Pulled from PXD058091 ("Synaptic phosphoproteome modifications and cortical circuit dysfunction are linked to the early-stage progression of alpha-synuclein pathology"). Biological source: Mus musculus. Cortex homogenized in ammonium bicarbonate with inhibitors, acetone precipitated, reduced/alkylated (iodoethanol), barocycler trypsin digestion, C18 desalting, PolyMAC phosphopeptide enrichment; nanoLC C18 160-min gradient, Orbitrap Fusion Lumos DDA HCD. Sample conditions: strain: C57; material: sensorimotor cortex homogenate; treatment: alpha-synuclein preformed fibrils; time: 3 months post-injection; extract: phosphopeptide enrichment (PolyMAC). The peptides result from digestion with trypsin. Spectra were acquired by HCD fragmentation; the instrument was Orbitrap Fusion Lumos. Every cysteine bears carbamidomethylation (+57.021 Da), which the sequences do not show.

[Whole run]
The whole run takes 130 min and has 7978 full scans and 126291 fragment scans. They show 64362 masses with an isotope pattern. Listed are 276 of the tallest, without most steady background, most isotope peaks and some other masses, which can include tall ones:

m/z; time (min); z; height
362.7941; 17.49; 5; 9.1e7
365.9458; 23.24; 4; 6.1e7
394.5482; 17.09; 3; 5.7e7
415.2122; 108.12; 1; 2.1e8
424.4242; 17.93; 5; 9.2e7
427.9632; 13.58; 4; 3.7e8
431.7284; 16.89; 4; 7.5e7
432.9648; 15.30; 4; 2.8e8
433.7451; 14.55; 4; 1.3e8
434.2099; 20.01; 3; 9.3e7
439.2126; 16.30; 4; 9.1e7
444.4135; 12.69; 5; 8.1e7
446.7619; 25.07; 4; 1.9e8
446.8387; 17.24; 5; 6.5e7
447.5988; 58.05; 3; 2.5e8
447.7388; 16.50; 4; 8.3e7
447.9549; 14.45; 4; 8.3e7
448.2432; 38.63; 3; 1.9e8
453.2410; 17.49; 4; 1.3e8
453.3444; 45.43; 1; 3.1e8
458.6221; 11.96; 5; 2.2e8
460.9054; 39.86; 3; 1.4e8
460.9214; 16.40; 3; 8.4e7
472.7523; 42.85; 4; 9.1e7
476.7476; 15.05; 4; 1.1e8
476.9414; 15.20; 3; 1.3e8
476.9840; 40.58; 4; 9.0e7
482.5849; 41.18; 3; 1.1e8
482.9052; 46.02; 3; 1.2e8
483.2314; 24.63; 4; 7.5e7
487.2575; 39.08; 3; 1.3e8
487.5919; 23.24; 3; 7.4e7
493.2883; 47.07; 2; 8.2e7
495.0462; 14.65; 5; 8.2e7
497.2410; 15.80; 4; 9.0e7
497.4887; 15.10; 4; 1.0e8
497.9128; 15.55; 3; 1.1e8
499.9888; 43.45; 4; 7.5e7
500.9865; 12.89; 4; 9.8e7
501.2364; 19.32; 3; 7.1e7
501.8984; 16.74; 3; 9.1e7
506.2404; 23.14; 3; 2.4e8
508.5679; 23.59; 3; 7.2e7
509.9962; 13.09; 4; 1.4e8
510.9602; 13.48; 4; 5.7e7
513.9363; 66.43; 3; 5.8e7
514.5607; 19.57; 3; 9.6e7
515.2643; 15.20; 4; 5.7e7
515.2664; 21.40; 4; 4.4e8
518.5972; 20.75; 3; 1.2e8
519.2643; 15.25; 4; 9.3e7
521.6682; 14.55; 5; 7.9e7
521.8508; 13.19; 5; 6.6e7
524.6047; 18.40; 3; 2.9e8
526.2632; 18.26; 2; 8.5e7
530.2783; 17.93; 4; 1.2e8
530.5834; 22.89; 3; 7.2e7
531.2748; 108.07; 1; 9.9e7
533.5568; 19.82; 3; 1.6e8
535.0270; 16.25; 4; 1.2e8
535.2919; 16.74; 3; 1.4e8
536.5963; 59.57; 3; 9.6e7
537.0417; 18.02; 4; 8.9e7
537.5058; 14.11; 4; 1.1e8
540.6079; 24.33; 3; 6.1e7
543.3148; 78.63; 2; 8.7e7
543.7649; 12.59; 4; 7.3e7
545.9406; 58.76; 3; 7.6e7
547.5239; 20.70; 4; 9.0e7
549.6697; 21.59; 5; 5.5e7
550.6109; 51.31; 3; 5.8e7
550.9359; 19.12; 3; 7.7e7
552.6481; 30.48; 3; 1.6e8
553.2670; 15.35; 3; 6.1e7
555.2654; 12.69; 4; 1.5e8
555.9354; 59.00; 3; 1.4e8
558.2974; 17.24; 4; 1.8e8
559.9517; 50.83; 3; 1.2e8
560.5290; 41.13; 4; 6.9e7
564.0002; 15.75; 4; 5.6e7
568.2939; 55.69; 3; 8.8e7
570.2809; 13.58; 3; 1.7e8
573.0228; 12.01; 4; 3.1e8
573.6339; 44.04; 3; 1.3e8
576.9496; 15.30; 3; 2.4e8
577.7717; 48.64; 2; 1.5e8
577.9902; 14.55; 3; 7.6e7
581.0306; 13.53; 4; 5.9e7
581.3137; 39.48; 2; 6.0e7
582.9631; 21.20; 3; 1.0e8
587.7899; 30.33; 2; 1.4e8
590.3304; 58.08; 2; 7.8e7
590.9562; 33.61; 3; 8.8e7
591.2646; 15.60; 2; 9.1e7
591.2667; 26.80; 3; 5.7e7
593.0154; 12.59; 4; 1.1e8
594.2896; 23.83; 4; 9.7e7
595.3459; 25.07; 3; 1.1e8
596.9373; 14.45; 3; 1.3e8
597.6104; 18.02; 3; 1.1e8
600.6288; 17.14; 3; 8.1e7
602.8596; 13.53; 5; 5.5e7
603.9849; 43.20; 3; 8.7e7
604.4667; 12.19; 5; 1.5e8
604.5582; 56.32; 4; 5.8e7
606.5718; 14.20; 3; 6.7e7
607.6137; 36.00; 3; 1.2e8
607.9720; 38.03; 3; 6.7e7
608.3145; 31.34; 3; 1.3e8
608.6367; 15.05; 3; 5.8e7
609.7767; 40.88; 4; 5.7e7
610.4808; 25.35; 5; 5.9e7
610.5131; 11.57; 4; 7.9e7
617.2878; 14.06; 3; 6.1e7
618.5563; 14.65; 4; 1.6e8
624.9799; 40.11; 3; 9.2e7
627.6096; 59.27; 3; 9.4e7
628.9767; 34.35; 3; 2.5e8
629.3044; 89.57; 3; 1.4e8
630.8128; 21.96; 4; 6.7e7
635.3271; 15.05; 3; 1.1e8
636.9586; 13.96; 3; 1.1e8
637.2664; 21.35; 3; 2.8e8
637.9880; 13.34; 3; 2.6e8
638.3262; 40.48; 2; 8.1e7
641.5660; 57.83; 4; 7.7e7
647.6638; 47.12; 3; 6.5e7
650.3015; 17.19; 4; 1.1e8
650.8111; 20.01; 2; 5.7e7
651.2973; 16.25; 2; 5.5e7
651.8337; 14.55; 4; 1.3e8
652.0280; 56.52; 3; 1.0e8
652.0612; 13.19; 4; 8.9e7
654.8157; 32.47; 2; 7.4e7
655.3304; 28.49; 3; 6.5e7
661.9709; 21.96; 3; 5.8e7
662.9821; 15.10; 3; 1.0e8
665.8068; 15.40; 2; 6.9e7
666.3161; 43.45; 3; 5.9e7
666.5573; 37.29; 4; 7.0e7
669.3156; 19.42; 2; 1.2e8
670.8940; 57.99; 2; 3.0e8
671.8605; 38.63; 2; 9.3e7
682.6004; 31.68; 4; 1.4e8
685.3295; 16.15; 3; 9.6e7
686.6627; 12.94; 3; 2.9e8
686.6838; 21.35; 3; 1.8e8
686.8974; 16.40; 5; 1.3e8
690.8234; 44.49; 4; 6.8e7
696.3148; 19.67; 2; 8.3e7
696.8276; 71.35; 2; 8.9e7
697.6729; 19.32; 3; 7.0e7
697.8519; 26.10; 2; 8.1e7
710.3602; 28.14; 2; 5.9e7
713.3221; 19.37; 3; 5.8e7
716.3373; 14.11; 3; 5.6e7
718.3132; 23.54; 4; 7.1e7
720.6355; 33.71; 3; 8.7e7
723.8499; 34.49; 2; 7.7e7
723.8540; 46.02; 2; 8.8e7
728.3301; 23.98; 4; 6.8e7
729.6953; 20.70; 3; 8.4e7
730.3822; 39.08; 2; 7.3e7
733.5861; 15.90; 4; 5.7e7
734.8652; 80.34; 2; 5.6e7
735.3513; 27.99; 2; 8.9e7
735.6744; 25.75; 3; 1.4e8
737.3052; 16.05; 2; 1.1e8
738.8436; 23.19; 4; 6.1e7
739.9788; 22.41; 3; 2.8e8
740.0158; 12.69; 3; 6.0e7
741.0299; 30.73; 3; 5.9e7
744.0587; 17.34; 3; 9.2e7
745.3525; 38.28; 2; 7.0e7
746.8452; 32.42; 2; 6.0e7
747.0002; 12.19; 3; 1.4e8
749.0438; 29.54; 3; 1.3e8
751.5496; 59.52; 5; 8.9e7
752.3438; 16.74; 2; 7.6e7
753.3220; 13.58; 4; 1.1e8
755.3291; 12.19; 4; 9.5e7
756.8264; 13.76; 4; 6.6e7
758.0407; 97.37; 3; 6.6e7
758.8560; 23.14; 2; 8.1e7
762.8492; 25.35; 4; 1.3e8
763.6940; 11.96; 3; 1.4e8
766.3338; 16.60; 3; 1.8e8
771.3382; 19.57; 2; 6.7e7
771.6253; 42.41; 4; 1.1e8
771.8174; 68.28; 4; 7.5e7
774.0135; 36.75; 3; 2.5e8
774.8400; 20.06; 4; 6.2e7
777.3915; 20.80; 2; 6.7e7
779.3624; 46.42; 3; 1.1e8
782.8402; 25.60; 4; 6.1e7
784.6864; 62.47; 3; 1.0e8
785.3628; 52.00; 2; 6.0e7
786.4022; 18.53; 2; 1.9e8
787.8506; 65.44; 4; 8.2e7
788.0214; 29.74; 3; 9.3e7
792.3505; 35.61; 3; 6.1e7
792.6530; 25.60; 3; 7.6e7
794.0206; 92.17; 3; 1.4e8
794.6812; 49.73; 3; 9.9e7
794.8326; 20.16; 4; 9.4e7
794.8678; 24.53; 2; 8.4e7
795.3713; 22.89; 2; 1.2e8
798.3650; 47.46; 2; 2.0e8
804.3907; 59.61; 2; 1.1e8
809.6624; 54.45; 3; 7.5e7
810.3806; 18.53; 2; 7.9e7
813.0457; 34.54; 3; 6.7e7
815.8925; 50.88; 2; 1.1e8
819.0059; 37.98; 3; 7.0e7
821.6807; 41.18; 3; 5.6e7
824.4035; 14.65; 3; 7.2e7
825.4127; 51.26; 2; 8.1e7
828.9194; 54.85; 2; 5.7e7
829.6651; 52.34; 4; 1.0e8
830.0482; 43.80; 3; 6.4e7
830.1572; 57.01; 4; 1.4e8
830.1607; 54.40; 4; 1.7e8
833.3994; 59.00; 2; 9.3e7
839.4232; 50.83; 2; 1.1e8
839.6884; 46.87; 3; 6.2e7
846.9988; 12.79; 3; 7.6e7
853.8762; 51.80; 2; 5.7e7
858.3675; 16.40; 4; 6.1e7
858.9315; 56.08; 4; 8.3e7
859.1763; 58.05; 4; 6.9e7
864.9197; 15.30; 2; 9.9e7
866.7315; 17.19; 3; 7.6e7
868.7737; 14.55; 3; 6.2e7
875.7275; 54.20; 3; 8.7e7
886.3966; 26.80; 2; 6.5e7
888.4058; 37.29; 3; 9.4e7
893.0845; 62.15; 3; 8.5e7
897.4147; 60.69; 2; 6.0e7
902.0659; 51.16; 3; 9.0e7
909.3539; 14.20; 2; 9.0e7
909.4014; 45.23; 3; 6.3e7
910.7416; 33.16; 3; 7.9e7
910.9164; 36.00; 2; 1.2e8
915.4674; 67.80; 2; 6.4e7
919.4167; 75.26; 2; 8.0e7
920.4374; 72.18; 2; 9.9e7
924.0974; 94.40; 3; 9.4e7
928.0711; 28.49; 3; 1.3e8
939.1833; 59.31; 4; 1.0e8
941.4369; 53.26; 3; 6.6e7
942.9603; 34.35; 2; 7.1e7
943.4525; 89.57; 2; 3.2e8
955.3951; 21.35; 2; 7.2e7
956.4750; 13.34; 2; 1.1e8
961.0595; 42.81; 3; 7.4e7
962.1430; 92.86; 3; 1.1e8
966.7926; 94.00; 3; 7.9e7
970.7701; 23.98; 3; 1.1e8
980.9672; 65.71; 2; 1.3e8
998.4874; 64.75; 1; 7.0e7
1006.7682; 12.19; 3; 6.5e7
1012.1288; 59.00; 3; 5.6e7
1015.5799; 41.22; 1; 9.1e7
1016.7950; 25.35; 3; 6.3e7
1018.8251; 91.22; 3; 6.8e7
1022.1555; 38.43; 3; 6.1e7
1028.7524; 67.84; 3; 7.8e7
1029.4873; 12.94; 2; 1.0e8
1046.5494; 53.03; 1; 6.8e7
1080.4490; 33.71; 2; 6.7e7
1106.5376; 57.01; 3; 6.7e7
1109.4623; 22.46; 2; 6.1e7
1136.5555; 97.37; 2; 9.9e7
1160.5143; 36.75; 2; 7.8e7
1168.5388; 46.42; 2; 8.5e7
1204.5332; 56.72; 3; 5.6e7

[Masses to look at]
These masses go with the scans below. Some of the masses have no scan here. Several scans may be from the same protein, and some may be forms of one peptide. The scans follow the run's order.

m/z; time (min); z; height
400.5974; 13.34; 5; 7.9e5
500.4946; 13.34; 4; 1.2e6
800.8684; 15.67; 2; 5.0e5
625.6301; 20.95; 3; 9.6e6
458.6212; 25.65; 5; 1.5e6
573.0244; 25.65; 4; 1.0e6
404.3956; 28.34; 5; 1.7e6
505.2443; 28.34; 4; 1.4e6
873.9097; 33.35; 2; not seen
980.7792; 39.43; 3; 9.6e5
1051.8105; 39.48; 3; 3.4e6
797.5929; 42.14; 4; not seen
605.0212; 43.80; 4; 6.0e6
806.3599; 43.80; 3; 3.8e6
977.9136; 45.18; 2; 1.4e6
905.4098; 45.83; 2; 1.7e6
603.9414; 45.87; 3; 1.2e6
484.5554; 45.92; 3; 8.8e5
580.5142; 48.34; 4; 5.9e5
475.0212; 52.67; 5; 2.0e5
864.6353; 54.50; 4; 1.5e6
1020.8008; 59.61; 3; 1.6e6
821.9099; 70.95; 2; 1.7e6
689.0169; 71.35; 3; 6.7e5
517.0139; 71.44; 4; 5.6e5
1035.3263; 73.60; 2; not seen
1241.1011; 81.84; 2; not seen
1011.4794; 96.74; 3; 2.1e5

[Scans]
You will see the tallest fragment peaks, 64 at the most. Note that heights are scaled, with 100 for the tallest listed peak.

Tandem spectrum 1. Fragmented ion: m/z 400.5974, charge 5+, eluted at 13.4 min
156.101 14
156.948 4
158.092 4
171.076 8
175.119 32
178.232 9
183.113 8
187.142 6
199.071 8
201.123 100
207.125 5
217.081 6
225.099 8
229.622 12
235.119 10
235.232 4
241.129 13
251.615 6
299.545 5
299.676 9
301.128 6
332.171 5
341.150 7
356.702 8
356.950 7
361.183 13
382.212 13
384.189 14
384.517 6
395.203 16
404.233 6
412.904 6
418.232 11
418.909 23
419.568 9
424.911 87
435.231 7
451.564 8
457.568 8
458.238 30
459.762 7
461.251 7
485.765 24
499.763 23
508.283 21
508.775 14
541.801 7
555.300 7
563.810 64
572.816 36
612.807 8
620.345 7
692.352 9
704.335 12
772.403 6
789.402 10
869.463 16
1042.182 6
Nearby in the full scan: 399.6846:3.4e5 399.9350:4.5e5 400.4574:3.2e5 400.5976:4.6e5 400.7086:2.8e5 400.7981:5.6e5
Proposed sequence: QSQQTLYHSHPPHPADR
Confidence: 90%
Next best: n/a
From: Kazrin (Kazn, Q69ZS8)
Marked peaks:
| m/z | ion |
|---|---|
| 158.092 | y1-NH3 |
| 175.119 | y1 |
| 199.071 | b2-NH3 |
| 229.622 | y4²⁺ |
| 361.183 | y3 |
| 384.189 | y10³⁺ |
| 395.203 | y7²⁺ |
| 458.238 | y4 |
| 692.352 | y6 |
| 789.402 | y7 |

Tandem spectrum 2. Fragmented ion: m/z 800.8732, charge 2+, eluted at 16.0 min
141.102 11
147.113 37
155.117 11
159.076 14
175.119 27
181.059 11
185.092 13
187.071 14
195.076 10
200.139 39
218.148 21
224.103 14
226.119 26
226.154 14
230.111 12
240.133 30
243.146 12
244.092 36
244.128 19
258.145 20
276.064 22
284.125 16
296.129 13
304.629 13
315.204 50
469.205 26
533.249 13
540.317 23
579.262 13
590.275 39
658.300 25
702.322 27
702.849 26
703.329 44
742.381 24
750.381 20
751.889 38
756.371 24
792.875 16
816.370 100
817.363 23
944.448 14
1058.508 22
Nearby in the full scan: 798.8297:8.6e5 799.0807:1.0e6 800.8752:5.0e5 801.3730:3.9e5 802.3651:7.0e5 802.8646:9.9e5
Proposed sequence: DAGADLNKPEPTCGR
Confidence: 99%
Next best: n/a
From: NF-kappa-B inhibitor beta (Nfkbib, Q60778)
Marked peaks:
| m/z | ion |
|---|---|
| 159.076 | a2 |
| 175.119 | y1 |
| 187.071 | b2 |
| 244.092 | b3 |
| 590.275 | y5 |
| 816.370 | y7 |
| 944.448 | y8 |
| 1058.508 | y9 |

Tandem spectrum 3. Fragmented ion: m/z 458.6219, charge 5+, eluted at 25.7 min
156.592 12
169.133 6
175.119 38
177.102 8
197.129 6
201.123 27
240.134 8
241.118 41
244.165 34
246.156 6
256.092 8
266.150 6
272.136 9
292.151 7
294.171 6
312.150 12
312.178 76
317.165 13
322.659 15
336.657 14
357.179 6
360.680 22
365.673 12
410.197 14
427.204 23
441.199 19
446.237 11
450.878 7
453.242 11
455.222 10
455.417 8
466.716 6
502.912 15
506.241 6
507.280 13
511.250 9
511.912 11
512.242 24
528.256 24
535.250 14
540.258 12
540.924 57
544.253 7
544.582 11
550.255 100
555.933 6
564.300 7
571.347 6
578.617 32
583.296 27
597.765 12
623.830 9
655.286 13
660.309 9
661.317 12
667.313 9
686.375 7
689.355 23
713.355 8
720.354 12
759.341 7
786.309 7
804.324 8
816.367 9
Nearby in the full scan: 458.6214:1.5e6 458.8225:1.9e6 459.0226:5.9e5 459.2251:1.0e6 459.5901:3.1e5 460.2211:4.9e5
Proposed sequence: DRDREPYFDRPSNITDHR
Confidence: 99%
Next best: n/a
From: YLP motif-containing protein 1 (Ylpm1, D3YWX2)
Marked peaks:
| m/z | ion |
|---|---|
| 156.592 | y2²⁺ |
| 175.119 | y1 |
| 272.136 | b2 |
| 312.178 | y2 |
| 336.657 | b5²⁺ |
| 427.204 | y3 |
| 450.878 | b10³⁺ |
| 455.222 | precursor-NH3⁵⁺ |
| 466.716 | b7²⁺ |
| 512.242 | b12³⁺ |
| 528.256 | y4 |
| 540.258 | b8²⁺ |
| 550.255 | b13³⁺ |
| 597.765 | b9²⁺ |
| 655.286 | b5-NH3 |
| 759.341 | b12-NH3²⁺ |
| 816.367 | b13-NH3²⁺ |

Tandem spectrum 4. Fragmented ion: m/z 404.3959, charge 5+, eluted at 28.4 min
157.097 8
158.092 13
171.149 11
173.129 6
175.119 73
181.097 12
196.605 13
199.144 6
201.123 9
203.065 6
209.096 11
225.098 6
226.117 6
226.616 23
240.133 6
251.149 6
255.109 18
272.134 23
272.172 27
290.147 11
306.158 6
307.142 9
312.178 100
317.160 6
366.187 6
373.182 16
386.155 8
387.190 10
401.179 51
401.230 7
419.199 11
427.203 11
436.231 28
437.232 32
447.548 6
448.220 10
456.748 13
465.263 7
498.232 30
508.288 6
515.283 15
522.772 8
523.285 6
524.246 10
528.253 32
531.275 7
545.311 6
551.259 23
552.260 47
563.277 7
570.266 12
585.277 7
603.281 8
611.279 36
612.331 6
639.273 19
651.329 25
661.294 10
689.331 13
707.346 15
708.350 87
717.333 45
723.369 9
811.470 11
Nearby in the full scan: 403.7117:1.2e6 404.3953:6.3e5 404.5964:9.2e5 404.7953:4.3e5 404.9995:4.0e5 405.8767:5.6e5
Compared with scan 3, the neutral mass is about 271.13 Da lighter. Recurring here: that scan's b2, y1, y2, y3 and y4.
Proposed sequence: DREPYFDRPSNITDHR
Confidence: 99%
Next best: n/a
From: YLP motif-containing protein 1 (Ylpm1, D3YWX2)
Marked peaks:
| m/z | ion |
|---|---|
| 158.092 | y1-NH3 |
| 175.119 | y1 |
| 255.109 | b2-NH3 |
| 272.134 | b2 |
| 312.178 | y2 |
| 373.182 | a3 |
| 401.179 | b3 |
| 427.203 | y3 |
| 498.232 | b4 |
| 528.253 | y4 |
| 661.294 | b5 |

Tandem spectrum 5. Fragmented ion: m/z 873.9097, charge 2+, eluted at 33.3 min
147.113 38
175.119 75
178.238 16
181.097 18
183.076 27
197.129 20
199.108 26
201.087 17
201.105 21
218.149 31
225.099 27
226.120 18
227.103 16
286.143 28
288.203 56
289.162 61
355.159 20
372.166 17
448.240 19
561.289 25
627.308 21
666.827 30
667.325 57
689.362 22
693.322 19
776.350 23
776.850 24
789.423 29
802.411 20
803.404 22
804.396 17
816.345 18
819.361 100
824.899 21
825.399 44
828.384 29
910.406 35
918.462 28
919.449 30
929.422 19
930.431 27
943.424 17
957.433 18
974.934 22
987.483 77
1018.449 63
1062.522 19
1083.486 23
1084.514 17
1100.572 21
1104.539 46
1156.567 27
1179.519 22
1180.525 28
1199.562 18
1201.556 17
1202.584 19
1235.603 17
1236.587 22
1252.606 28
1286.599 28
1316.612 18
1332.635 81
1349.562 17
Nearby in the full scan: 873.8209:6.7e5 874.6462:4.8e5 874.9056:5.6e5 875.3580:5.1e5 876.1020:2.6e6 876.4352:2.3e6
Proposed sequence: DGIEPMWEDEKNKR
Confidence: 99%
Next best: n/a
From: Eukaryotic translation initiation factor 4E (Eif4e, P63073)
Marked peaks:
| m/z | ion |
|---|---|
| 175.119 | y1 |
| 286.143 | b3 |
| 666.827 | y10²⁺ |
| 789.423 | y6 |
| 918.462 | y7 |
| 1104.539 | y8 |
| 1235.603 | y9 |
| 1332.635 | y10 |

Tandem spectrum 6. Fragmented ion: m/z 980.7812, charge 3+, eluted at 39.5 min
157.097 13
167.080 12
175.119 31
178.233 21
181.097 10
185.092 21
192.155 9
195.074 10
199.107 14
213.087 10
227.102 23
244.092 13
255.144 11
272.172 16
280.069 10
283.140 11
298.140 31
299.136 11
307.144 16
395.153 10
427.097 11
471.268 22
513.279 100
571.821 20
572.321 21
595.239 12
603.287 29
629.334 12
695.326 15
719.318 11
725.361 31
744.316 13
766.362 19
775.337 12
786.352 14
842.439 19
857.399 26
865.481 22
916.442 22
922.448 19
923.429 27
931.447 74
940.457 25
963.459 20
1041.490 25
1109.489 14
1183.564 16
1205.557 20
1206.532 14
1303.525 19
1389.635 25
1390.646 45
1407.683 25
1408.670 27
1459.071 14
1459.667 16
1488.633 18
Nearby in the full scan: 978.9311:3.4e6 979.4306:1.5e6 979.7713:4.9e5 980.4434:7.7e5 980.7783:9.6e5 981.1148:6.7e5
Proposed sequence: TPSKDQEAPSPEALPSPGQES(ph)PDGPSPR with an M+2 precursor
Confidence: 90%
Next best: n/a
From: Striated muscle-specific serine/threonine-protein kinase (Speg, Q62407)
Marked peaks:
| m/z | ion |
|---|---|
| 175.119 | y1 |
| 181.097 | b2-H2O |
| 199.107 | b2 |
| 255.144 | y2-NH3 |
| 272.172 | y2 |
| 283.140 | internal-PGQ |
| 298.140 | internal-EAP |
| 513.279 | y5 |
| 595.239 | y11-NH3²⁺ |
| 603.287 | y12-H3PO4²⁺ |
| 695.326 | y14-H3PO4²⁺ |
| 725.361 | y7 |
| 744.316 | y14²⁺ |
| 766.362 | b15-NH3²⁺ |
| 786.352 | b7 |
| 857.399 | b8 |
| 923.429 | y9-H3PO4 |
| 1041.490 | b10 |
| 1205.557 | y12-H3PO4 |
| 1303.525 | y12 |
| 1389.635 | y14-H3PO4 |
| 1390.646 | y14-H3PO4+i |

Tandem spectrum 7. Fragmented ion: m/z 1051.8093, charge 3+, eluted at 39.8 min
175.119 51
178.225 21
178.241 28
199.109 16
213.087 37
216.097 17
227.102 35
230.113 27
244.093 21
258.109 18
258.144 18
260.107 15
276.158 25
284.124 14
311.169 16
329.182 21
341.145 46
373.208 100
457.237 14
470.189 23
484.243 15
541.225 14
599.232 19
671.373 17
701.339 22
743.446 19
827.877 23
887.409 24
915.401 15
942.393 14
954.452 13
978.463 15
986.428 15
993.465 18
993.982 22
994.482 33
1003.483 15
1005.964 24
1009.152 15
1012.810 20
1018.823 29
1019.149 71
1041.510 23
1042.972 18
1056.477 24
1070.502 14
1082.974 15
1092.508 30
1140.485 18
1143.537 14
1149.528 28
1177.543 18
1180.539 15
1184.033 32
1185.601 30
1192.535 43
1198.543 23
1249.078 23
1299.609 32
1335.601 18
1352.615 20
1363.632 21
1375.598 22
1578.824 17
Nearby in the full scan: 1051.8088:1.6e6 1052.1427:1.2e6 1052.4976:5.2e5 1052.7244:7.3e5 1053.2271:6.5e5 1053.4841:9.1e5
Proposed sequence: APDQEETNTLVANT(ph)SNSN(deam)GLKADQAEPEK with an M+1 precursor
Confidence: 30%
Next best: APDQEETNTLVANTS(ph)NSNGLKADQAEPEK with an M+2 precursor, 15%; APDQEETNTLVANTSNS(ph)NGLKADQAEPEK with an M+2 precursor, 15%; APDQEETNTLVANT(ph)SNSNGLKADQAEPEK with an M+2 precursor, 10%
From: Proton-coupled zinc antiporter SLC30A1 (Slc30a1, Q60738), if the peptide is right
Marked peaks under the best match:
| m/z | ion |
|---|---|
| 258.144 | y2-H2O |
| 276.158 | y2 |
| 284.124 | b3 |
| 311.169 | internal-NTL-H2O |
| 329.182 | internal-NTL |
| 341.145 | internal-PDQ |
| 373.208 | y3 |
| 470.189 | internal-PDQE |
| 484.243 | y4-H2O |
| 541.225 | b5 |
| 599.232 | internal-PDQEE |
| 701.339 | y6 |
| 887.409 | y8 |
| 942.393 | y17²⁺ |
| 978.463 | y19-H3PO4²⁺ |
| 1018.823 | precursor-H3PO4³⁺ |
| 1019.149 | precursor-H3PO4³⁺+i |
| 1177.543 | b23-H3PO4²⁺ |
| 1180.539 | b11-H2O |
| 1185.601 | y11 |
| 1198.543 | b11 |

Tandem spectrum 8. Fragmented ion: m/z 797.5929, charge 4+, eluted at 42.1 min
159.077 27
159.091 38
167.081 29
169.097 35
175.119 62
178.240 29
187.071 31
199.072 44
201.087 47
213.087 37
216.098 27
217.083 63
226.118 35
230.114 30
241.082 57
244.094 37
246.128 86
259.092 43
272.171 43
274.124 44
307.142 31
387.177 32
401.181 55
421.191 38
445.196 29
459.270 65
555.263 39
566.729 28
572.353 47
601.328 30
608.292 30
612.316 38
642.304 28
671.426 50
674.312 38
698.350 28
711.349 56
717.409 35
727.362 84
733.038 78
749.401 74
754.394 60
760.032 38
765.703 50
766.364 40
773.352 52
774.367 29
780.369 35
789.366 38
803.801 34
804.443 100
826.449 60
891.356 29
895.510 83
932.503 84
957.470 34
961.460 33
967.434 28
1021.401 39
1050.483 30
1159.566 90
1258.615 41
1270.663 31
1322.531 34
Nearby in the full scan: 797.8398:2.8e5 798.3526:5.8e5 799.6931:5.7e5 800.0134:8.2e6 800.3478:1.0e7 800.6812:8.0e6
Proposed sequence: REDKEDEDDEDDDVSHVDEEDVLGVQR
Confidence: 90%
Next best: n/a
From: Peroxisomal membrane protein PEX14 (Pex14, Q9R0A0)
Marked peaks:
| m/z | ion |
|---|---|
| 175.119 | y1 |
| 387.177 | b6²⁺ |
| 401.181 | b3 |
| 459.270 | y4 |
| 566.729 | b9²⁺ |
| 572.353 | y5 |
| 671.426 | y6 |
| 698.350 | y12²⁺ |
| 773.352 | b6 |
| 803.801 | b13²⁺ |
| 1159.566 | y10 |
| 1258.615 | y11 |

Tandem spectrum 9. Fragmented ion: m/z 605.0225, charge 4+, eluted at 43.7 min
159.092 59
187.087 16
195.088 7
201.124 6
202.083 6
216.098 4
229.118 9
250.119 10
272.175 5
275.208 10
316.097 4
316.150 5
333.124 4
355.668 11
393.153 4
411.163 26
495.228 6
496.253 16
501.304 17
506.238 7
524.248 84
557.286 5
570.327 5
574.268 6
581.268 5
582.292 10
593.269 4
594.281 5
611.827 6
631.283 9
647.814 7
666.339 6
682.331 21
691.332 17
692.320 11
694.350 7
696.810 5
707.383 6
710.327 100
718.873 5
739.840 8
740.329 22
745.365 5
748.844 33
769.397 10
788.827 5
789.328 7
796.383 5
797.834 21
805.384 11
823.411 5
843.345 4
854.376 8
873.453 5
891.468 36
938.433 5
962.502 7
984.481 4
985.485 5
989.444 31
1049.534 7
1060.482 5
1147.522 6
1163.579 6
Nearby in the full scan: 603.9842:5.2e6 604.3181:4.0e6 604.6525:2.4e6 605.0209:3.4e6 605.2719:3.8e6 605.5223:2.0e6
Proposed sequence: HGTDLWIDSMNSAPSHS(ph)PEKK
Confidence: 98%
Next best: n/a
From: ADP-ribosylation factor GTPase-activating protein 2 (Arfgap2, Q99K28)
Marked peaks:
| m/z | ion |
|---|---|
| 159.092 | W immonium |
| 195.088 | b2 |
| 201.124 | internal-DL-CO |
| 202.083 | internal-NS |
| 229.118 | internal-DL |
| 275.208 | y2 |
| 316.150 | internal-IDS |
| 333.124 | internal-SMN |
| 355.668 | b6²⁺ |
| 393.153 | b4-H2O |
| 411.163 | b4 |
| 495.228 | y8²⁺ |
| 496.253 | a5 |
| 501.304 | y4 |
| 506.238 | b5-H2O |
| 524.248 | b5 |
| 570.327 | y5-H3PO4 |
| 574.268 | y10²⁺ |
| 582.292 | y11-H3PO4²⁺ |
| 631.283 | y11²⁺ |
| 647.814 | y12-H3PO4²⁺ |
| 682.331 | a6 |
| 691.332 | y13-H3PO4²⁺ |
| 692.320 | b6-H2O |
| 696.810 | y12²⁺ |
| 707.383 | y6-H3PO4 |
| 710.327 | b6 |
| 748.844 | y14-H3PO4²⁺ |
| 788.827 | y14-H2O²⁺ |
| 789.328 | y14-NH3²⁺ |
| 797.834 | y14²⁺ |
| 823.411 | b7 |
| 854.376 | y15²⁺ |
| 891.468 | y8-H3PO4 |
| 938.433 | b8 |
| 962.502 | y9-H3PO4 |
| 989.444 | y8 |
| 1049.534 | y10-H3PO4 |
| 1060.482 | y9 |
| 1147.522 | y10 |
| 1163.579 | y11-H3PO4 |

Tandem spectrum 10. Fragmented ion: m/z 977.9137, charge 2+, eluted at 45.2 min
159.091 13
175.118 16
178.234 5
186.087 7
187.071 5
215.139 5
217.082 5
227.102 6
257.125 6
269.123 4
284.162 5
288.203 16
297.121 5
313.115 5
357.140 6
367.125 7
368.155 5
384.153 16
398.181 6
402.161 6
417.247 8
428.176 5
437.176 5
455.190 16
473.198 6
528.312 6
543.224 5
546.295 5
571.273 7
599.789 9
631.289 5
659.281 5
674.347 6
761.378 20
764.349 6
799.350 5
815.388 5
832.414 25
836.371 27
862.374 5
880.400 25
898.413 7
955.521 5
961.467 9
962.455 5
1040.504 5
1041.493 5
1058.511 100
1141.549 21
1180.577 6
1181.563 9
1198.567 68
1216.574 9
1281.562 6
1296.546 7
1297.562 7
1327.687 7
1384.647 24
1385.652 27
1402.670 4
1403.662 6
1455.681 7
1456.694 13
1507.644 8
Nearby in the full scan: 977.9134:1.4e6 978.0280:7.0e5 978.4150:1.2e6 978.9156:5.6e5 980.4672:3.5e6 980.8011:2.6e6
Proposed sequence: SEGGAAWGT(ph)PEASQEELR
Confidence: 99%
Next best: n/a
From: Striated muscle-specific serine/threonine-protein kinase (Speg, Q62407)
Marked peaks:
| m/z | ion |
|---|---|
| 159.091 | W immonium |
| 175.118 | y1 |
| 186.087 | internal-GGA |
| 187.071 | internal-EG |
| 217.082 | b2 |
| 227.102 | internal-PE |
| 257.125 | internal-GGAA |
| 288.203 | y2 |
| 313.115 | b4-H2O |
| 384.153 | b5-H2O |
| 402.161 | b5 |
| 417.247 | y3 |
| 455.190 | b6-H2O |
| 473.198 | b6 |
| 571.273 | y10-H3PO4²⁺ |
| 599.789 | y11-H3PO4²⁺ |
| 659.281 | b7 |
| 674.347 | y5 |
| 761.378 | y6 |
| 815.388 | y7-NH3 |
| 832.414 | y7 |
| 961.467 | y8 |
| 1040.504 | y9-H2O |
| 1041.493 | y9-NH3 |
| 1058.511 | y9 |
| 1141.549 | y10-H3PO4 |
| 1198.567 | y11-H3PO4 |
| 1296.546 | y11 |
| 1384.647 | y12-H3PO4 |
| 1385.652 | y12-H3PO4+i |
| 1455.681 | y13-H3PO4 |

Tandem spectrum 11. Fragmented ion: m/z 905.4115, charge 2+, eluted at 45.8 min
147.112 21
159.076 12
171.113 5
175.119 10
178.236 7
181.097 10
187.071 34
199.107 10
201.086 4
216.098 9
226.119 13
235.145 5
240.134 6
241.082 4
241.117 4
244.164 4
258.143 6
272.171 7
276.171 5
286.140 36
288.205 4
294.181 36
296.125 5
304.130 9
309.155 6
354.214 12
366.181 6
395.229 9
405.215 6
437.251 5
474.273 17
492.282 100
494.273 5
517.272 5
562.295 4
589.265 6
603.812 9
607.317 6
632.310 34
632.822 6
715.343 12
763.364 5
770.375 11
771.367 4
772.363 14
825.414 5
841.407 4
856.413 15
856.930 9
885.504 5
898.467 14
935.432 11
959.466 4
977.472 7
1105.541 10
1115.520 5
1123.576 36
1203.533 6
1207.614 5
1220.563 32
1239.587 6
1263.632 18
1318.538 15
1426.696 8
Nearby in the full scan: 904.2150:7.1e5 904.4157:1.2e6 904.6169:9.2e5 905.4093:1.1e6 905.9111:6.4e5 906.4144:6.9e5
Proposed sequence: DAVYGT(ph)PQKYDPTFK
Confidence: 99%
Next best: n/a
From: Isoform 2 of Choline transporter-like protein 2 (Slc44a2, Q8BY89-2) (or a close relative)
Marked peaks:
| m/z | ion |
|---|---|
| 147.112 | y1 |
| 159.076 | a2 |
| 171.113 | internal-AV |
| 181.097 | internal-PT-H2O |
| 187.071 | b2 |
| 199.107 | internal-PT |
| 226.119 | internal-PQ |
| 258.143 | a3 |
| 276.171 | y2-H2O |
| 286.140 | b3 |
| 294.181 | y2 |
| 354.214 | internal-PQK |
| 395.229 | y3 |
| 474.273 | y4-H2O |
| 492.282 | y4 |
| 562.295 | y9²⁺ |
| 589.265 | b6-H3PO4 |
| 603.812 | y10-H3PO4²⁺ |
| 607.317 | y5 |
| 770.375 | y6 |
| 856.413 | precursor-H3PO4²⁺ |
| 898.467 | y7 |
| 1105.541 | b10-H3PO4 |
| 1123.576 | y9 |
| 1220.563 | b11-H3PO4 |
| 1263.632 | y11-H3PO4 |
| 1318.538 | b11 |
| 1426.696 | y12-H3PO4 |

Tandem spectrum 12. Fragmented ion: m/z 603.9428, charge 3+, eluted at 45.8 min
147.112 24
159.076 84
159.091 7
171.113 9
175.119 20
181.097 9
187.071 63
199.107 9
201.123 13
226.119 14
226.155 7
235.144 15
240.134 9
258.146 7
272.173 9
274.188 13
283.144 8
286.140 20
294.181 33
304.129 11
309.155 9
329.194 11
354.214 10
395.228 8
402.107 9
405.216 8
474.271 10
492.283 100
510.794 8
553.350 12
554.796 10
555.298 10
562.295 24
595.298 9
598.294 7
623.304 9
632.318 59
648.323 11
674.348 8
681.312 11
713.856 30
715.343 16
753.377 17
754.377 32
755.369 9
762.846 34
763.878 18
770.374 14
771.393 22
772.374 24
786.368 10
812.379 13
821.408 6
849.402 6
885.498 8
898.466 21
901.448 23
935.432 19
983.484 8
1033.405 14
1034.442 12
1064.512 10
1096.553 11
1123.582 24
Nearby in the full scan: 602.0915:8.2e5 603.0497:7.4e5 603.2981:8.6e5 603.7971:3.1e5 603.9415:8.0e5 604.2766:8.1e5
The same neutral mass as scan 11, at another charge and at about the same time. Recurring here: that scan's y1, y2, y3, y4, y6, y7, y9 and y9²⁺.
Proposed sequence: DAVYGT(ph)PQKYDPTFK
Confidence: 99%
Next best: n/a
From: Isoform 2 of Choline transporter-like protein 2 (Slc44a2, Q8BY89-2) (or a close relative)
Marked peaks:
| m/z | ion |
|---|---|
| 147.112 | y1 |
| 159.076 | a2 |
| 171.113 | internal-AV |
| 181.097 | internal-PT-H2O |
| 187.071 | b2 |
| 199.107 | internal-PT |
| 226.119 | internal-PQ |
| 258.146 | a3 |
| 286.140 | b3 |
| 294.181 | y2 |
| 354.214 | internal-PQK |
| 395.228 | y3 |
| 402.107 | internal-YGT(ph) |
| 474.271 | y4-H2O |
| 492.283 | y4 |
| 562.295 | y9²⁺ |
| 632.318 | y11-H3PO4²⁺ |
| 681.312 | y11²⁺ |
| 713.856 | y12-H3PO4²⁺ |
| 762.846 | y12²⁺ |
| 770.374 | y6 |
| 812.379 | y13²⁺ |
| 898.466 | y7 |
| 1123.582 | y9 |

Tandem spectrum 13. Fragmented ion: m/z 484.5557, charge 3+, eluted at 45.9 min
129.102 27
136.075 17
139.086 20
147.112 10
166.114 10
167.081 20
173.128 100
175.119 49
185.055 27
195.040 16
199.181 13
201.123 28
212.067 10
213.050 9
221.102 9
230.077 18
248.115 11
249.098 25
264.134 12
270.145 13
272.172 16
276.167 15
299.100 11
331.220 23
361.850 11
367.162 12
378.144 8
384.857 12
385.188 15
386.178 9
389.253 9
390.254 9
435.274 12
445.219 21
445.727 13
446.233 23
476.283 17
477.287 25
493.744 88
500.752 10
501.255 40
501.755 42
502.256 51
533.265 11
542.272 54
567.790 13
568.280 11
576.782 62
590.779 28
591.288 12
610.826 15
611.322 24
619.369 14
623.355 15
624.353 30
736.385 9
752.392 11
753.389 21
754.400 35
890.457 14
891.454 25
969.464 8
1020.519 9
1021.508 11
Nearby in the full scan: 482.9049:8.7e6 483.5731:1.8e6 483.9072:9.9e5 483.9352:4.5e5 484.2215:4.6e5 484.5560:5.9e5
Proposed sequence: SLS(ph)PPWEQDRR with an M+1 precursor
Confidence: 85%
Next best: n/a
From: Melanoma inhibitory activity protein 2 (Mia2, Q91ZV0)
Marked peaks:
| m/z | ion |
|---|---|
| 166.114 | y2²⁺ |
| 173.128 | a2 |
| 175.119 | y1 |
| 201.123 | b2 |
| 270.145 | b3-H3PO4 |
| 331.220 | y2 |
| 361.850 | y8³⁺ |
| 378.144 | internal-LS(ph)P |
| 445.219 | y6²⁺ |
| 493.744 | y7²⁺ |
| 533.265 | y8-H2O²⁺ |
| 542.272 | y8²⁺ |
| 576.782 | y9-H3PO4²⁺ |
| 969.464 | y7-NH3 |

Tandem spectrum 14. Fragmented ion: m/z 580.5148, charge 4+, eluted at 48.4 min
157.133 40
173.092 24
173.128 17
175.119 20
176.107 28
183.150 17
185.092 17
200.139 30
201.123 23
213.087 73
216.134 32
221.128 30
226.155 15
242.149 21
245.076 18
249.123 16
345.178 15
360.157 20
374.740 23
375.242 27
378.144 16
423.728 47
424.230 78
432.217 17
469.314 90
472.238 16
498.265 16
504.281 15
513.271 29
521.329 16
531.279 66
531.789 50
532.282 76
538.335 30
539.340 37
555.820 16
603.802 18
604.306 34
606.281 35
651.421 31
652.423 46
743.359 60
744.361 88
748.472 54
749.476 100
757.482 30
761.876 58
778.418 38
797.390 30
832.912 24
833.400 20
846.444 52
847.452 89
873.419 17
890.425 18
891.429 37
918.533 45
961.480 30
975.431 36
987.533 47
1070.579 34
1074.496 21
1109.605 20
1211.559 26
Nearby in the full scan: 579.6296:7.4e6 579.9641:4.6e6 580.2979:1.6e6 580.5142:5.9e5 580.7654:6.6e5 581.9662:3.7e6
Proposed sequence: FTMDCAAPTIHVYEQHENR
Confidence: 90%
Next best: n/a
From: ER membrane protein complex subunit 8 (Emc8, O70378)
Marked peaks:
| m/z | ion |
|---|---|
| 175.119 | y1 |
| 221.128 | a2 |
| 249.123 | b2 |
| 606.281 | y9²⁺ |
| 761.876 | y12²⁺ |
| 797.390 | y13²⁺ |
| 832.912 | y14²⁺ |
| 975.431 | y7 |
| 1074.496 | y8 |
| 1211.559 | y9 |

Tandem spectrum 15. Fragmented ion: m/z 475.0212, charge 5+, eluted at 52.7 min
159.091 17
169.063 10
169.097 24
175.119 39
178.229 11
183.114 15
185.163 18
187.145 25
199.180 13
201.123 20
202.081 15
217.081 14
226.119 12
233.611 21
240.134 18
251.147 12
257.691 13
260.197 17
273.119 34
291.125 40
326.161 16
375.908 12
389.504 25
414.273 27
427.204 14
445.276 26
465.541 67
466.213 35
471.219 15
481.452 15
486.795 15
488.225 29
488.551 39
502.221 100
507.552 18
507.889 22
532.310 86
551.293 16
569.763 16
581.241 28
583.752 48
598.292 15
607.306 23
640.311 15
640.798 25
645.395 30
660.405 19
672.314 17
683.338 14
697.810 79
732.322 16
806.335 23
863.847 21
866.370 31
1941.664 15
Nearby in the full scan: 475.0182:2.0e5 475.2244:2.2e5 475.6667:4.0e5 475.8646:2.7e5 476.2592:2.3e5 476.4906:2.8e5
Proposed sequence: RGHDDLGDHYLDCGDLSNALK
Confidence: 99%
Next best: n/a
From: COP9 signalosome complex subunit 1 (Gps1, Q99LD4)
Marked peaks:
| m/z | ion |
|---|---|
| 183.114 | internal-LS-H2O |
| 201.123 | internal-LS |
| 202.081 | internal-SN |
| 233.611 | b4²⁺ |
| 260.197 | y2 |
| 273.119 | internal-SNA |
| 291.125 | b5²⁺ |
| 389.504 | b10³⁺ |
| 427.204 | b11³⁺ |
| 445.276 | y4 |
| 465.541 | b12³⁺ |
| 466.213 | b4 |
| 502.221 | b9²⁺ |
| 532.310 | y5 |
| 581.241 | b5 |
| 583.752 | b10²⁺ |
| 645.395 | y6 |
| 697.810 | b12²⁺ |
| 806.335 | b14²⁺ |
| 863.847 | b15²⁺ |
| 866.370 | b8 |

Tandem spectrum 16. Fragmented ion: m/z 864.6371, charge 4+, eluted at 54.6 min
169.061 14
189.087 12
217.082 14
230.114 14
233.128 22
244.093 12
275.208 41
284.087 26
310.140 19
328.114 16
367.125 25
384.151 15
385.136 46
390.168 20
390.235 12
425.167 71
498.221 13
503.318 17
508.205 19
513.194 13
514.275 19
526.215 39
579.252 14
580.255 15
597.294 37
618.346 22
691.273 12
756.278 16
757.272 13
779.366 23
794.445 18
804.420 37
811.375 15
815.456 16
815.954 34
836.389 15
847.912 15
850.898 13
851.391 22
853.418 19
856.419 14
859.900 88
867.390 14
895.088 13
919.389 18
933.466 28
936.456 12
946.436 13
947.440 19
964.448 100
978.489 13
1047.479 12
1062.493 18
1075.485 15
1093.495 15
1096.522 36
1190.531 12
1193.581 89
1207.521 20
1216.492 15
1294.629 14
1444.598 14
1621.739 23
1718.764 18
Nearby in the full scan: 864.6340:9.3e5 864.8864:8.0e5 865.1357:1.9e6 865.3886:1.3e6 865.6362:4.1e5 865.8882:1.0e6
Proposed sequence: EGDTQNEPSGEAHSLGQPPDDTPYEWDLDKK
Confidence: 90%
Next best: n/a
From: 17S U2 SnRNP complex component HTATSF1 (Htatsf1, Q8BGC0)
Marked peaks:
| m/z | ion |
|---|---|
| 169.061 | b2-H2O |
| 189.087 | internal-DT-CO |
| 217.082 | internal-DT |
| 230.114 | internal-TQ |
| 244.093 | internal-NE |
| 275.208 | y2 |
| 284.087 | b3-H2O |
| 310.140 | internal-PPD |
| 328.114 | internal-PDD |
| 385.136 | b4-H2O |
| 390.168 | internal-PYE |
| 390.235 | y3 |
| 425.167 | internal-PPDD |
| 503.318 | y4 |
| 513.194 | b5-H2O |
| 526.215 | internal-PPDDT |
| 579.252 | internal-PSGEAH |
| 597.294 | y9²⁺ |
| 618.346 | y5 |
| 691.273 | internal-PYEWD |
| 756.278 | b7-H2O |
| 804.420 | y6 |
| 811.375 | y13²⁺ |
| 850.898 | y14-H2O²⁺ |
| 851.391 | y14-NH3²⁺ |
| 859.900 | y14²⁺ |
| 933.466 | y7 |
| 1096.522 | y8 |
| 1193.581 | y9 |
| 1294.629 | y10 |
| 1621.739 | y13 |

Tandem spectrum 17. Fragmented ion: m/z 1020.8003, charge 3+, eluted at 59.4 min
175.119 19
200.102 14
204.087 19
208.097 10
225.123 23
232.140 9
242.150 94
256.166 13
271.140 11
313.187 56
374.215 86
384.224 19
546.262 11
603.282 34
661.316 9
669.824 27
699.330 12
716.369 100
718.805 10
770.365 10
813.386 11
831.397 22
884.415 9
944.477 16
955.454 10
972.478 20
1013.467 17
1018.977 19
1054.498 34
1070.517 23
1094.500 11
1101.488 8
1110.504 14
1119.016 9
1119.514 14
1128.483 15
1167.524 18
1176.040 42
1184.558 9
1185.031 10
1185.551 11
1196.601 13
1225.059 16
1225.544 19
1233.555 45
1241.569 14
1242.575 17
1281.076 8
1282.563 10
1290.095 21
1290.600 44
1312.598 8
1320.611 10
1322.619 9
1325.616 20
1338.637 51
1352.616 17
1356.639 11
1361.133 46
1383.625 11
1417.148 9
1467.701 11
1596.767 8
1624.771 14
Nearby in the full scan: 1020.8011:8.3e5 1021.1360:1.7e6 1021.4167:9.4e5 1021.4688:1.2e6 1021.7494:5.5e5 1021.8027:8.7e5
Proposed sequence: LQAALDNEAGGRPAMEPGNGS(ph)LDLGGDAAGR
Confidence: 99%
Next best: n/a
From: Heterogeneous nuclear ribonucleoprotein U (Hnrnpu, Q8VEK3)
Marked peaks:
| m/z | ion |
|---|---|
| 175.119 | y1 |
| 200.102 | internal-QA |
| 225.123 | b2-NH3 |
| 232.140 | y2 |
| 242.150 | b2 |
| 256.166 | internal-AAL |
| 271.140 | internal-QAA |
| 313.187 | b3 |
| 374.215 | y4 |
| 384.224 | b4 |
| 546.262 | y6 |
| 603.282 | y7 |
| 669.824 | y15-H3PO4²⁺ |
| 716.369 | y8 |
| 718.805 | y15²⁺ |
| 813.386 | y9-H2O |
| 831.397 | y9 |
| 944.477 | y10 |
| 1018.977 | y22-H3PO4²⁺ |
| 1054.498 | y23-H3PO4²⁺ |
| 1070.517 | y12-H3PO4 |
| 1119.016 | y24-H3PO4²⁺ |
| 1119.514 | y24-H3PO4²⁺+i |
| 1176.040 | y25-H3PO4²⁺ |
| 1184.558 | y13-H3PO4 |
| 1185.551 | y13-H3PO4+i |
| 1196.601 | b12 |
| 1233.555 | y26-H3PO4²⁺ |
| 1290.095 | y27-H3PO4²⁺ |
| 1290.600 | y27-H3PO4²⁺+i |
| 1325.616 | y28-H3PO4²⁺ |
| 1338.637 | y15-H3PO4 |
| 1361.133 | y29-H3PO4²⁺ |
| 1624.771 | b16 |

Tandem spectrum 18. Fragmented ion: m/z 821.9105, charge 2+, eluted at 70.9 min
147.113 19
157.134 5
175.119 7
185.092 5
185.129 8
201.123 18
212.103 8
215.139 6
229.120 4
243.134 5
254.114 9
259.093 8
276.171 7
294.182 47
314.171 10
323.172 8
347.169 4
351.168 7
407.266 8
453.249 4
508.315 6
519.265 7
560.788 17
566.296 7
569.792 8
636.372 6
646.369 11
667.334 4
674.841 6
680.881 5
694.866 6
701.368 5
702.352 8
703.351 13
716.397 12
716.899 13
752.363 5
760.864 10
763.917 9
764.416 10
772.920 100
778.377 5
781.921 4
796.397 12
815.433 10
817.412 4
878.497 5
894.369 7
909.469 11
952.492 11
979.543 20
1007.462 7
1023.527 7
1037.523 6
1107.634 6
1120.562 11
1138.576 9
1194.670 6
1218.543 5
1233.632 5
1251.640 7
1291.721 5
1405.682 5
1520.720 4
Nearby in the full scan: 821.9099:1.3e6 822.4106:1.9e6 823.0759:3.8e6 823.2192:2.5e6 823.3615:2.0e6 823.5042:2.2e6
Proposed sequence: (ac)-AAS(ph)PSKTEIQTIFK
Confidence: 99%
Next best: n/a
From: ADP-ribosylation factor GTPase-activating protein 2 (Arfgap2, Q99K28)
Marked peaks:
| m/z | ion |
|---|---|
| 147.113 | y1 |
| 185.092 | b2 |
| 215.139 | internal-TI |
| 243.134 | internal-EI |
| 254.114 | b3-H3PO4 |
| 276.171 | y2-H2O |
| 294.182 | y2 |
| 351.168 | b4-H3PO4 |
| 407.266 | y3 |
| 508.315 | y4 |
| 519.265 | b10-H3PO4²⁺ |
| 566.296 | b6-H3PO4 |
| 569.792 | b11-H3PO4²⁺ |
| 636.372 | y5 |
| 646.369 | y11²⁺ |
| 667.334 | b7-H3PO4 |
| 680.881 | y12-H3PO4²⁺ |
| 716.397 | y13-H3PO4²⁺ |
| 716.899 | y13-H3PO4²⁺+i |
| 772.920 | precursor-H3PO4²⁺ |
| 796.397 | b8-H3PO4 |
| 878.497 | y7 |
| 894.369 | b8 |
| 909.469 | b9-H3PO4 |
| 979.543 | y8 |
| 1007.462 | b9 |
| 1037.523 | b10-H3PO4 |
| 1107.634 | y9 |
| 1138.576 | b11-H3PO4 |
| 1194.670 | y10 |
| 1218.543 | b11-H2O |
| 1251.640 | b12-H3PO4 |
| 1291.721 | y11 |

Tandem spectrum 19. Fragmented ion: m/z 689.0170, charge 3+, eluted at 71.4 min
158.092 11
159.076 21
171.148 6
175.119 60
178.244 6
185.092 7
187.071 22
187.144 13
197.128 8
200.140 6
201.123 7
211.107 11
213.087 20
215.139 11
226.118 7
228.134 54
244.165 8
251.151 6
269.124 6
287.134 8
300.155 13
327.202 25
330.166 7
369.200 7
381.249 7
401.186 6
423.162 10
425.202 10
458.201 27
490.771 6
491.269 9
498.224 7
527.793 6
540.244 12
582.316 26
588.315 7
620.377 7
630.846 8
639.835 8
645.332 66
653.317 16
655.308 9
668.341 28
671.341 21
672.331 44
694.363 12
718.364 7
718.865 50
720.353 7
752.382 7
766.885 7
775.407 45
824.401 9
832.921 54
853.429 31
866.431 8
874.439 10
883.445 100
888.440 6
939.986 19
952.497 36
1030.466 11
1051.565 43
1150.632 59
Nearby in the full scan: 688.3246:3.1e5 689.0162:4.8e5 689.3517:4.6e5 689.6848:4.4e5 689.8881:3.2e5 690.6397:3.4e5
Proposed sequence: DALTDLTGDAERLPVEGHR
Confidence: 99%
Next best: n/a
From: Diacylglycerol lipase-alpha (Dagla, Q6WQJ1)
Marked peaks:
| m/z | ion |
|---|---|
| 158.092 | y1-NH3 |
| 159.076 | a2 |
| 175.119 | y1 |
| 187.071 | b2 |
| 187.144 | internal-LT-CO |
| 197.128 | internal-PV |
| 215.139 | internal-LT |
| 300.155 | b3 |
| 330.166 | internal-LTD |
| 369.200 | y3 |
| 498.224 | b5-H2O |
| 582.316 | y10²⁺ |
| 639.835 | y11²⁺ |
| 668.341 | y12²⁺ |
| 694.363 | y6 |
| 718.865 | y13²⁺ |
| 775.407 | y14²⁺ |
| 824.401 | y15-NH3²⁺ |
| 832.921 | y15²⁺ |
| 874.439 | y16-H2O²⁺ |
| 883.445 | y16²⁺ |
| 939.986 | y17²⁺ |
Further peaks fit a co-eluting peptide: VQVVVTVLDYDK (2+, m/z 689.39): b2 228.134, b3 327.202, y3 425.202, y5 653.317, y6 752.382, y7 853.429, y8 952.497, y9 1051.565, y10 1150.632

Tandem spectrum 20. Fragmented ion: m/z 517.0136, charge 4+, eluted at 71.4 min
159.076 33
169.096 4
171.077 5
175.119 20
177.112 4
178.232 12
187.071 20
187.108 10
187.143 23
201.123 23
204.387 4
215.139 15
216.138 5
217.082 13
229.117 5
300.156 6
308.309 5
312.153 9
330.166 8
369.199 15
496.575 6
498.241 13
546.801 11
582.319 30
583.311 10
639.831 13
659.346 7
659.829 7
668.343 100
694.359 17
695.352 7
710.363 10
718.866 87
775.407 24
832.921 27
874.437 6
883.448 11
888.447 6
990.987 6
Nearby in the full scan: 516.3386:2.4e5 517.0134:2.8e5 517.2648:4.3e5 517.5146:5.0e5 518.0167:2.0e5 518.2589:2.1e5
The same neutral mass as scan 19, at another charge and at about the same time. The peaks in common include scan 19's y6, y10²⁺, y11²⁺, y12²⁺, y13²⁺, y14²⁺, y15²⁺ and y16²⁺.
Proposed sequence: DALTDLTGDAERLPVEGHR
Confidence: 99%
Next best: n/a
From: Diacylglycerol lipase-alpha (Dagla, Q6WQJ1)
Marked peaks:
| m/z | ion |
|---|---|
| 159.076 | a2 |
| 175.119 | y1 |
| 187.071 | b2 |
| 187.143 | internal-LT-CO |
| 201.123 | internal-DL-CO |
| 215.139 | internal-LT |
| 217.082 | internal-TD |
| 229.117 | internal-DL |
| 300.156 | b3 |
| 312.153 | internal-LTD-H2O |
| 330.166 | internal-LTD |
| 369.199 | y3 |
| 498.241 | y4 |
| 546.801 | y9²⁺ |
| 582.319 | y10²⁺ |
| 639.831 | y11²⁺ |
| 659.829 | y12-NH3²⁺ |
| 668.343 | y12²⁺ |
| 694.359 | y6 |
| 718.866 | y13²⁺ |
| 775.407 | y14²⁺ |
| 832.921 | y15²⁺ |
| 874.437 | y16-H2O²⁺ |
| 883.448 | y16²⁺ |

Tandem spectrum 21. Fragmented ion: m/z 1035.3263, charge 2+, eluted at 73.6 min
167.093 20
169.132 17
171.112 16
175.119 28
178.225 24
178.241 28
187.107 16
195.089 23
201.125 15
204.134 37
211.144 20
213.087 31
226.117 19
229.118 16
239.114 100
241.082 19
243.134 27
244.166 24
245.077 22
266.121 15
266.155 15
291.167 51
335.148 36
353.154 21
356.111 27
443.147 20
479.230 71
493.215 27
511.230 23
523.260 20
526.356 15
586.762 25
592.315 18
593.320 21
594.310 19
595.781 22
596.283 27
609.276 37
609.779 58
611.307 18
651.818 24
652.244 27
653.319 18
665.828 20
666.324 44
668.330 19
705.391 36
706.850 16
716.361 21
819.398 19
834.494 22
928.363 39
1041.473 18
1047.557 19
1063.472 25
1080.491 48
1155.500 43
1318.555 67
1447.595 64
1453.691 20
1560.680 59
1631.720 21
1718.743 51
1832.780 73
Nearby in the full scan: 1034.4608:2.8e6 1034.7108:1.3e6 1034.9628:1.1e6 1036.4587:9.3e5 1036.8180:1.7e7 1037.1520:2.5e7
Proposed sequence: not identified
Part of the spectrum fits: THNSALEYNIFEGMECR (2+, m/z 1035.96): y1 175.119, b2 239.114, y2 335.148, b3 353.154, b5 511.230, y7 928.363, y10 1318.555, y11 1447.595, y12 1560.680, y13 1631.720, y14 1718.743

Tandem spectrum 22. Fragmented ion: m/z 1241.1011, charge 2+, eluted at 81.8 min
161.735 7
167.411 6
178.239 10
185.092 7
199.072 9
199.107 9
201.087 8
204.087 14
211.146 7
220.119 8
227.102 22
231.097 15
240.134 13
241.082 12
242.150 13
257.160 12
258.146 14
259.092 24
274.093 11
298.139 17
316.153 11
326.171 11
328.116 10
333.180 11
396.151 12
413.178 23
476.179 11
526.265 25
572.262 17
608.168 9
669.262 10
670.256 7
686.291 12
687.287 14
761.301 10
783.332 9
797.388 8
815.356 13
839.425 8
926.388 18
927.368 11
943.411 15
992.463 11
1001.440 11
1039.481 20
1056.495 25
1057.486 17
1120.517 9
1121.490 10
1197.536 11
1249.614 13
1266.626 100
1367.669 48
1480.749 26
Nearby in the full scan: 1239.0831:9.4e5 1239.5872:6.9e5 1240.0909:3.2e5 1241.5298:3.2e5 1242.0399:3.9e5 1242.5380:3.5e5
Proposed sequence: N(deam)SLCPSGGNILTPLLQQDCHQK
Confidence: 90%
Next best: n/a
From: CD81 antigen (Cd81, P35762)
Marked peaks:
| m/z | ion |
|---|---|
| 185.092 | internal-PS |
| 199.107 | internal-TP |
| 211.146 | internal-PL |
| 242.150 | internal-LQ |
| 257.160 | y2-H2O |
| 258.146 | y2-NH3 |
| 298.139 | b3-H2O |
| 316.153 | b3 |
| 413.178 | internal-PSGGN |
| 476.179 | b4 |
| 526.265 | internal-PSGGNI |
| 572.262 | y4 |
| 670.256 | y5-NH3 |
| 687.287 | y5 |
| 815.356 | y6 |
| 926.388 | y7-NH3 |
| 943.411 | y7 |
| 1001.440 | b10 |
| 1039.481 | y8-NH3 |
| 1056.495 | y8 |
| 1197.536 | b12-H2O |
| 1249.614 | y10-NH3 |
| 1266.626 | y10 |
| 1367.669 | y11 |
| 1480.749 | y12 |

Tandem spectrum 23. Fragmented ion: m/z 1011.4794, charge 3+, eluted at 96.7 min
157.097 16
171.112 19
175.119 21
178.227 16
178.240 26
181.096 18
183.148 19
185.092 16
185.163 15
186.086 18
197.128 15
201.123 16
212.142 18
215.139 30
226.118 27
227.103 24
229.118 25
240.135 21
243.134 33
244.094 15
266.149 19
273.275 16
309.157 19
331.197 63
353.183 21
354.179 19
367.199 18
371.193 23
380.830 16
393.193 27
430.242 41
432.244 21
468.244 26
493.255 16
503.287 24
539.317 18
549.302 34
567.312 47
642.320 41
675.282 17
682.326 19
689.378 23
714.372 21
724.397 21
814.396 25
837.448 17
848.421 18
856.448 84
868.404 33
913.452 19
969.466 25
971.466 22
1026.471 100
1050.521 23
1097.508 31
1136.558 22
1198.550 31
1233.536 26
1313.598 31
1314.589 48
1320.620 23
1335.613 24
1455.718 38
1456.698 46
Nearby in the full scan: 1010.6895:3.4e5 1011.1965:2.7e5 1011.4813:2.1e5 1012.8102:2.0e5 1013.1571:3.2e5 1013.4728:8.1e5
Proposed sequence: KEIEVDSS(ph)PSVLEILDTAGTEQFASMR
Confidence: 50%
Next best: KEIEVDS(ph)SPSVLEILDTAGTEQFASMR, 30%; KEIEVDSSPS(ph)VLEILDTAGTEQFASMR, 10%
Positional isomers that this scan does not fully resolve.
From: Ras-related protein Rap-2a (Rap2a, Q80ZJ1) (or a close relative)
Marked peaks under the best match:
| m/z | ion |
|---|---|
| 175.119 | y1 |
| 240.135 | b2-H2O |
| 393.193 | y3 |
| 714.372 | b6 |
| 868.404 | y7 |
| 1026.471 | y9 |
| 1097.508 | y10 |
| 1198.550 | y11 |
| 1233.536 | b11-H2O |
| 1313.598 | y12 |
| 1320.620 | b24²⁺ |

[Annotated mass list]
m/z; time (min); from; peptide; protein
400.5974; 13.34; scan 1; QSQQTLYHSHPPHPADR; Kazn
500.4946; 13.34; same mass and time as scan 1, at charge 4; QSQQTLYHSHPPHPADR; Kazn
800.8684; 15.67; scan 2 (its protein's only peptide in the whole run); DAGADLNKPEPTCGR; Nfkbib (rests on one peptide)
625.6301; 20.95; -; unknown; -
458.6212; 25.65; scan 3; DRDREPYFDRPSNITDHR; Ylpm1
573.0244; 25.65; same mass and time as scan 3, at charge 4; DRDREPYFDRPSNITDHR; Ylpm1
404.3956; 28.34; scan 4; DREPYFDRPSNITDHR; Ylpm1
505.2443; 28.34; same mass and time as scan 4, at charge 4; DREPYFDRPSNITDHR; Ylpm1
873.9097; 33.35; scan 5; DGIEPMWEDEKNKR; Eif4e
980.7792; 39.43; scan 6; TPSKDQEAPSPEALPSPGQES(ph)PDGPSPR with an M+2 precursor; Speg
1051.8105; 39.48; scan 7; APDQEETNTLVANT(ph)SNSN(deam)GLKADQAEPEK with an M+1 precursor (only a guess); Slc30a1, if the peptide is right
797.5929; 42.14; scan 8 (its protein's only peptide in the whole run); REDKEDEDDEDDDVSHVDEEDVLGVQR; Pex14 (rests on one peptide)
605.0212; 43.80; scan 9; HGTDLWIDSMNSAPSHS(ph)PEKK; Arfgap2
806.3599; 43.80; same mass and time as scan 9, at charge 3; HGTDLWIDSMNSAPSHS(ph)PEKK; Arfgap2
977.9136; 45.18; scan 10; SEGGAAWGT(ph)PEASQEELR; Speg
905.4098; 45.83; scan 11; DAVYGT(ph)PQKYDPTFK; Slc44a2 (or a close relative)
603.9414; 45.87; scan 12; DAVYGT(ph)PQKYDPTFK; Slc44a2 (or a close relative)
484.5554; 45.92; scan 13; SLS(ph)PPWEQDRR with an M+1 precursor; Mia2
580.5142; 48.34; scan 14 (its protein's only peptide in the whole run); FTMDCAAPTIHVYEQHENR; Emc8 (rests on one peptide)
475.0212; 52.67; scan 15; RGHDDLGDHYLDCGDLSNALK; Gps1
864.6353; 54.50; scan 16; EGDTQNEPSGEAHSLGQPPDDTPYEWDLDKK; Htatsf1
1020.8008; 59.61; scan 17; LQAALDNEAGGRPAMEPGNGS(ph)LDLGGDAAGR; Hnrnpu
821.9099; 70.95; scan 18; (ac)-AAS(ph)PSKTEIQTIFK; Arfgap2
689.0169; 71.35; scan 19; DALTDLTGDAERLPVEGHR; Dagla
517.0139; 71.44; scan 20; DALTDLTGDAERLPVEGHR; Dagla
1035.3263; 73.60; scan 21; unknown; -
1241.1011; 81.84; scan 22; N(deam)SLCPSGGNILTPLLQQDCHQK; Cd81
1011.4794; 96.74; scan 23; KEIEVDSS(ph)PSVLEILDTAGTEQFASMR (site uncertain); Rap2a (or a close relative)

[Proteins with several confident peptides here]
- Scans 3 and 4: 2 peptides of YLP motif-containing protein 1 (Ylpm1, D3YWX2). These scans cover residues 1684-1701 of its 2139 residues.
- Scans 6 and 10: 2 peptides of Striated muscle-specific serine/threonine-protein kinase (Speg, Q62407). These scans cover residues 445-462 and 1984-2011 of its 3262 residues.
- Scans 9 and 18: 2 peptides of ADP-ribosylation factor GTPase-activating protein 2 (Arfgap2, Q99K28). These scans cover residues 2-15 and 129-149 of its 520 residues.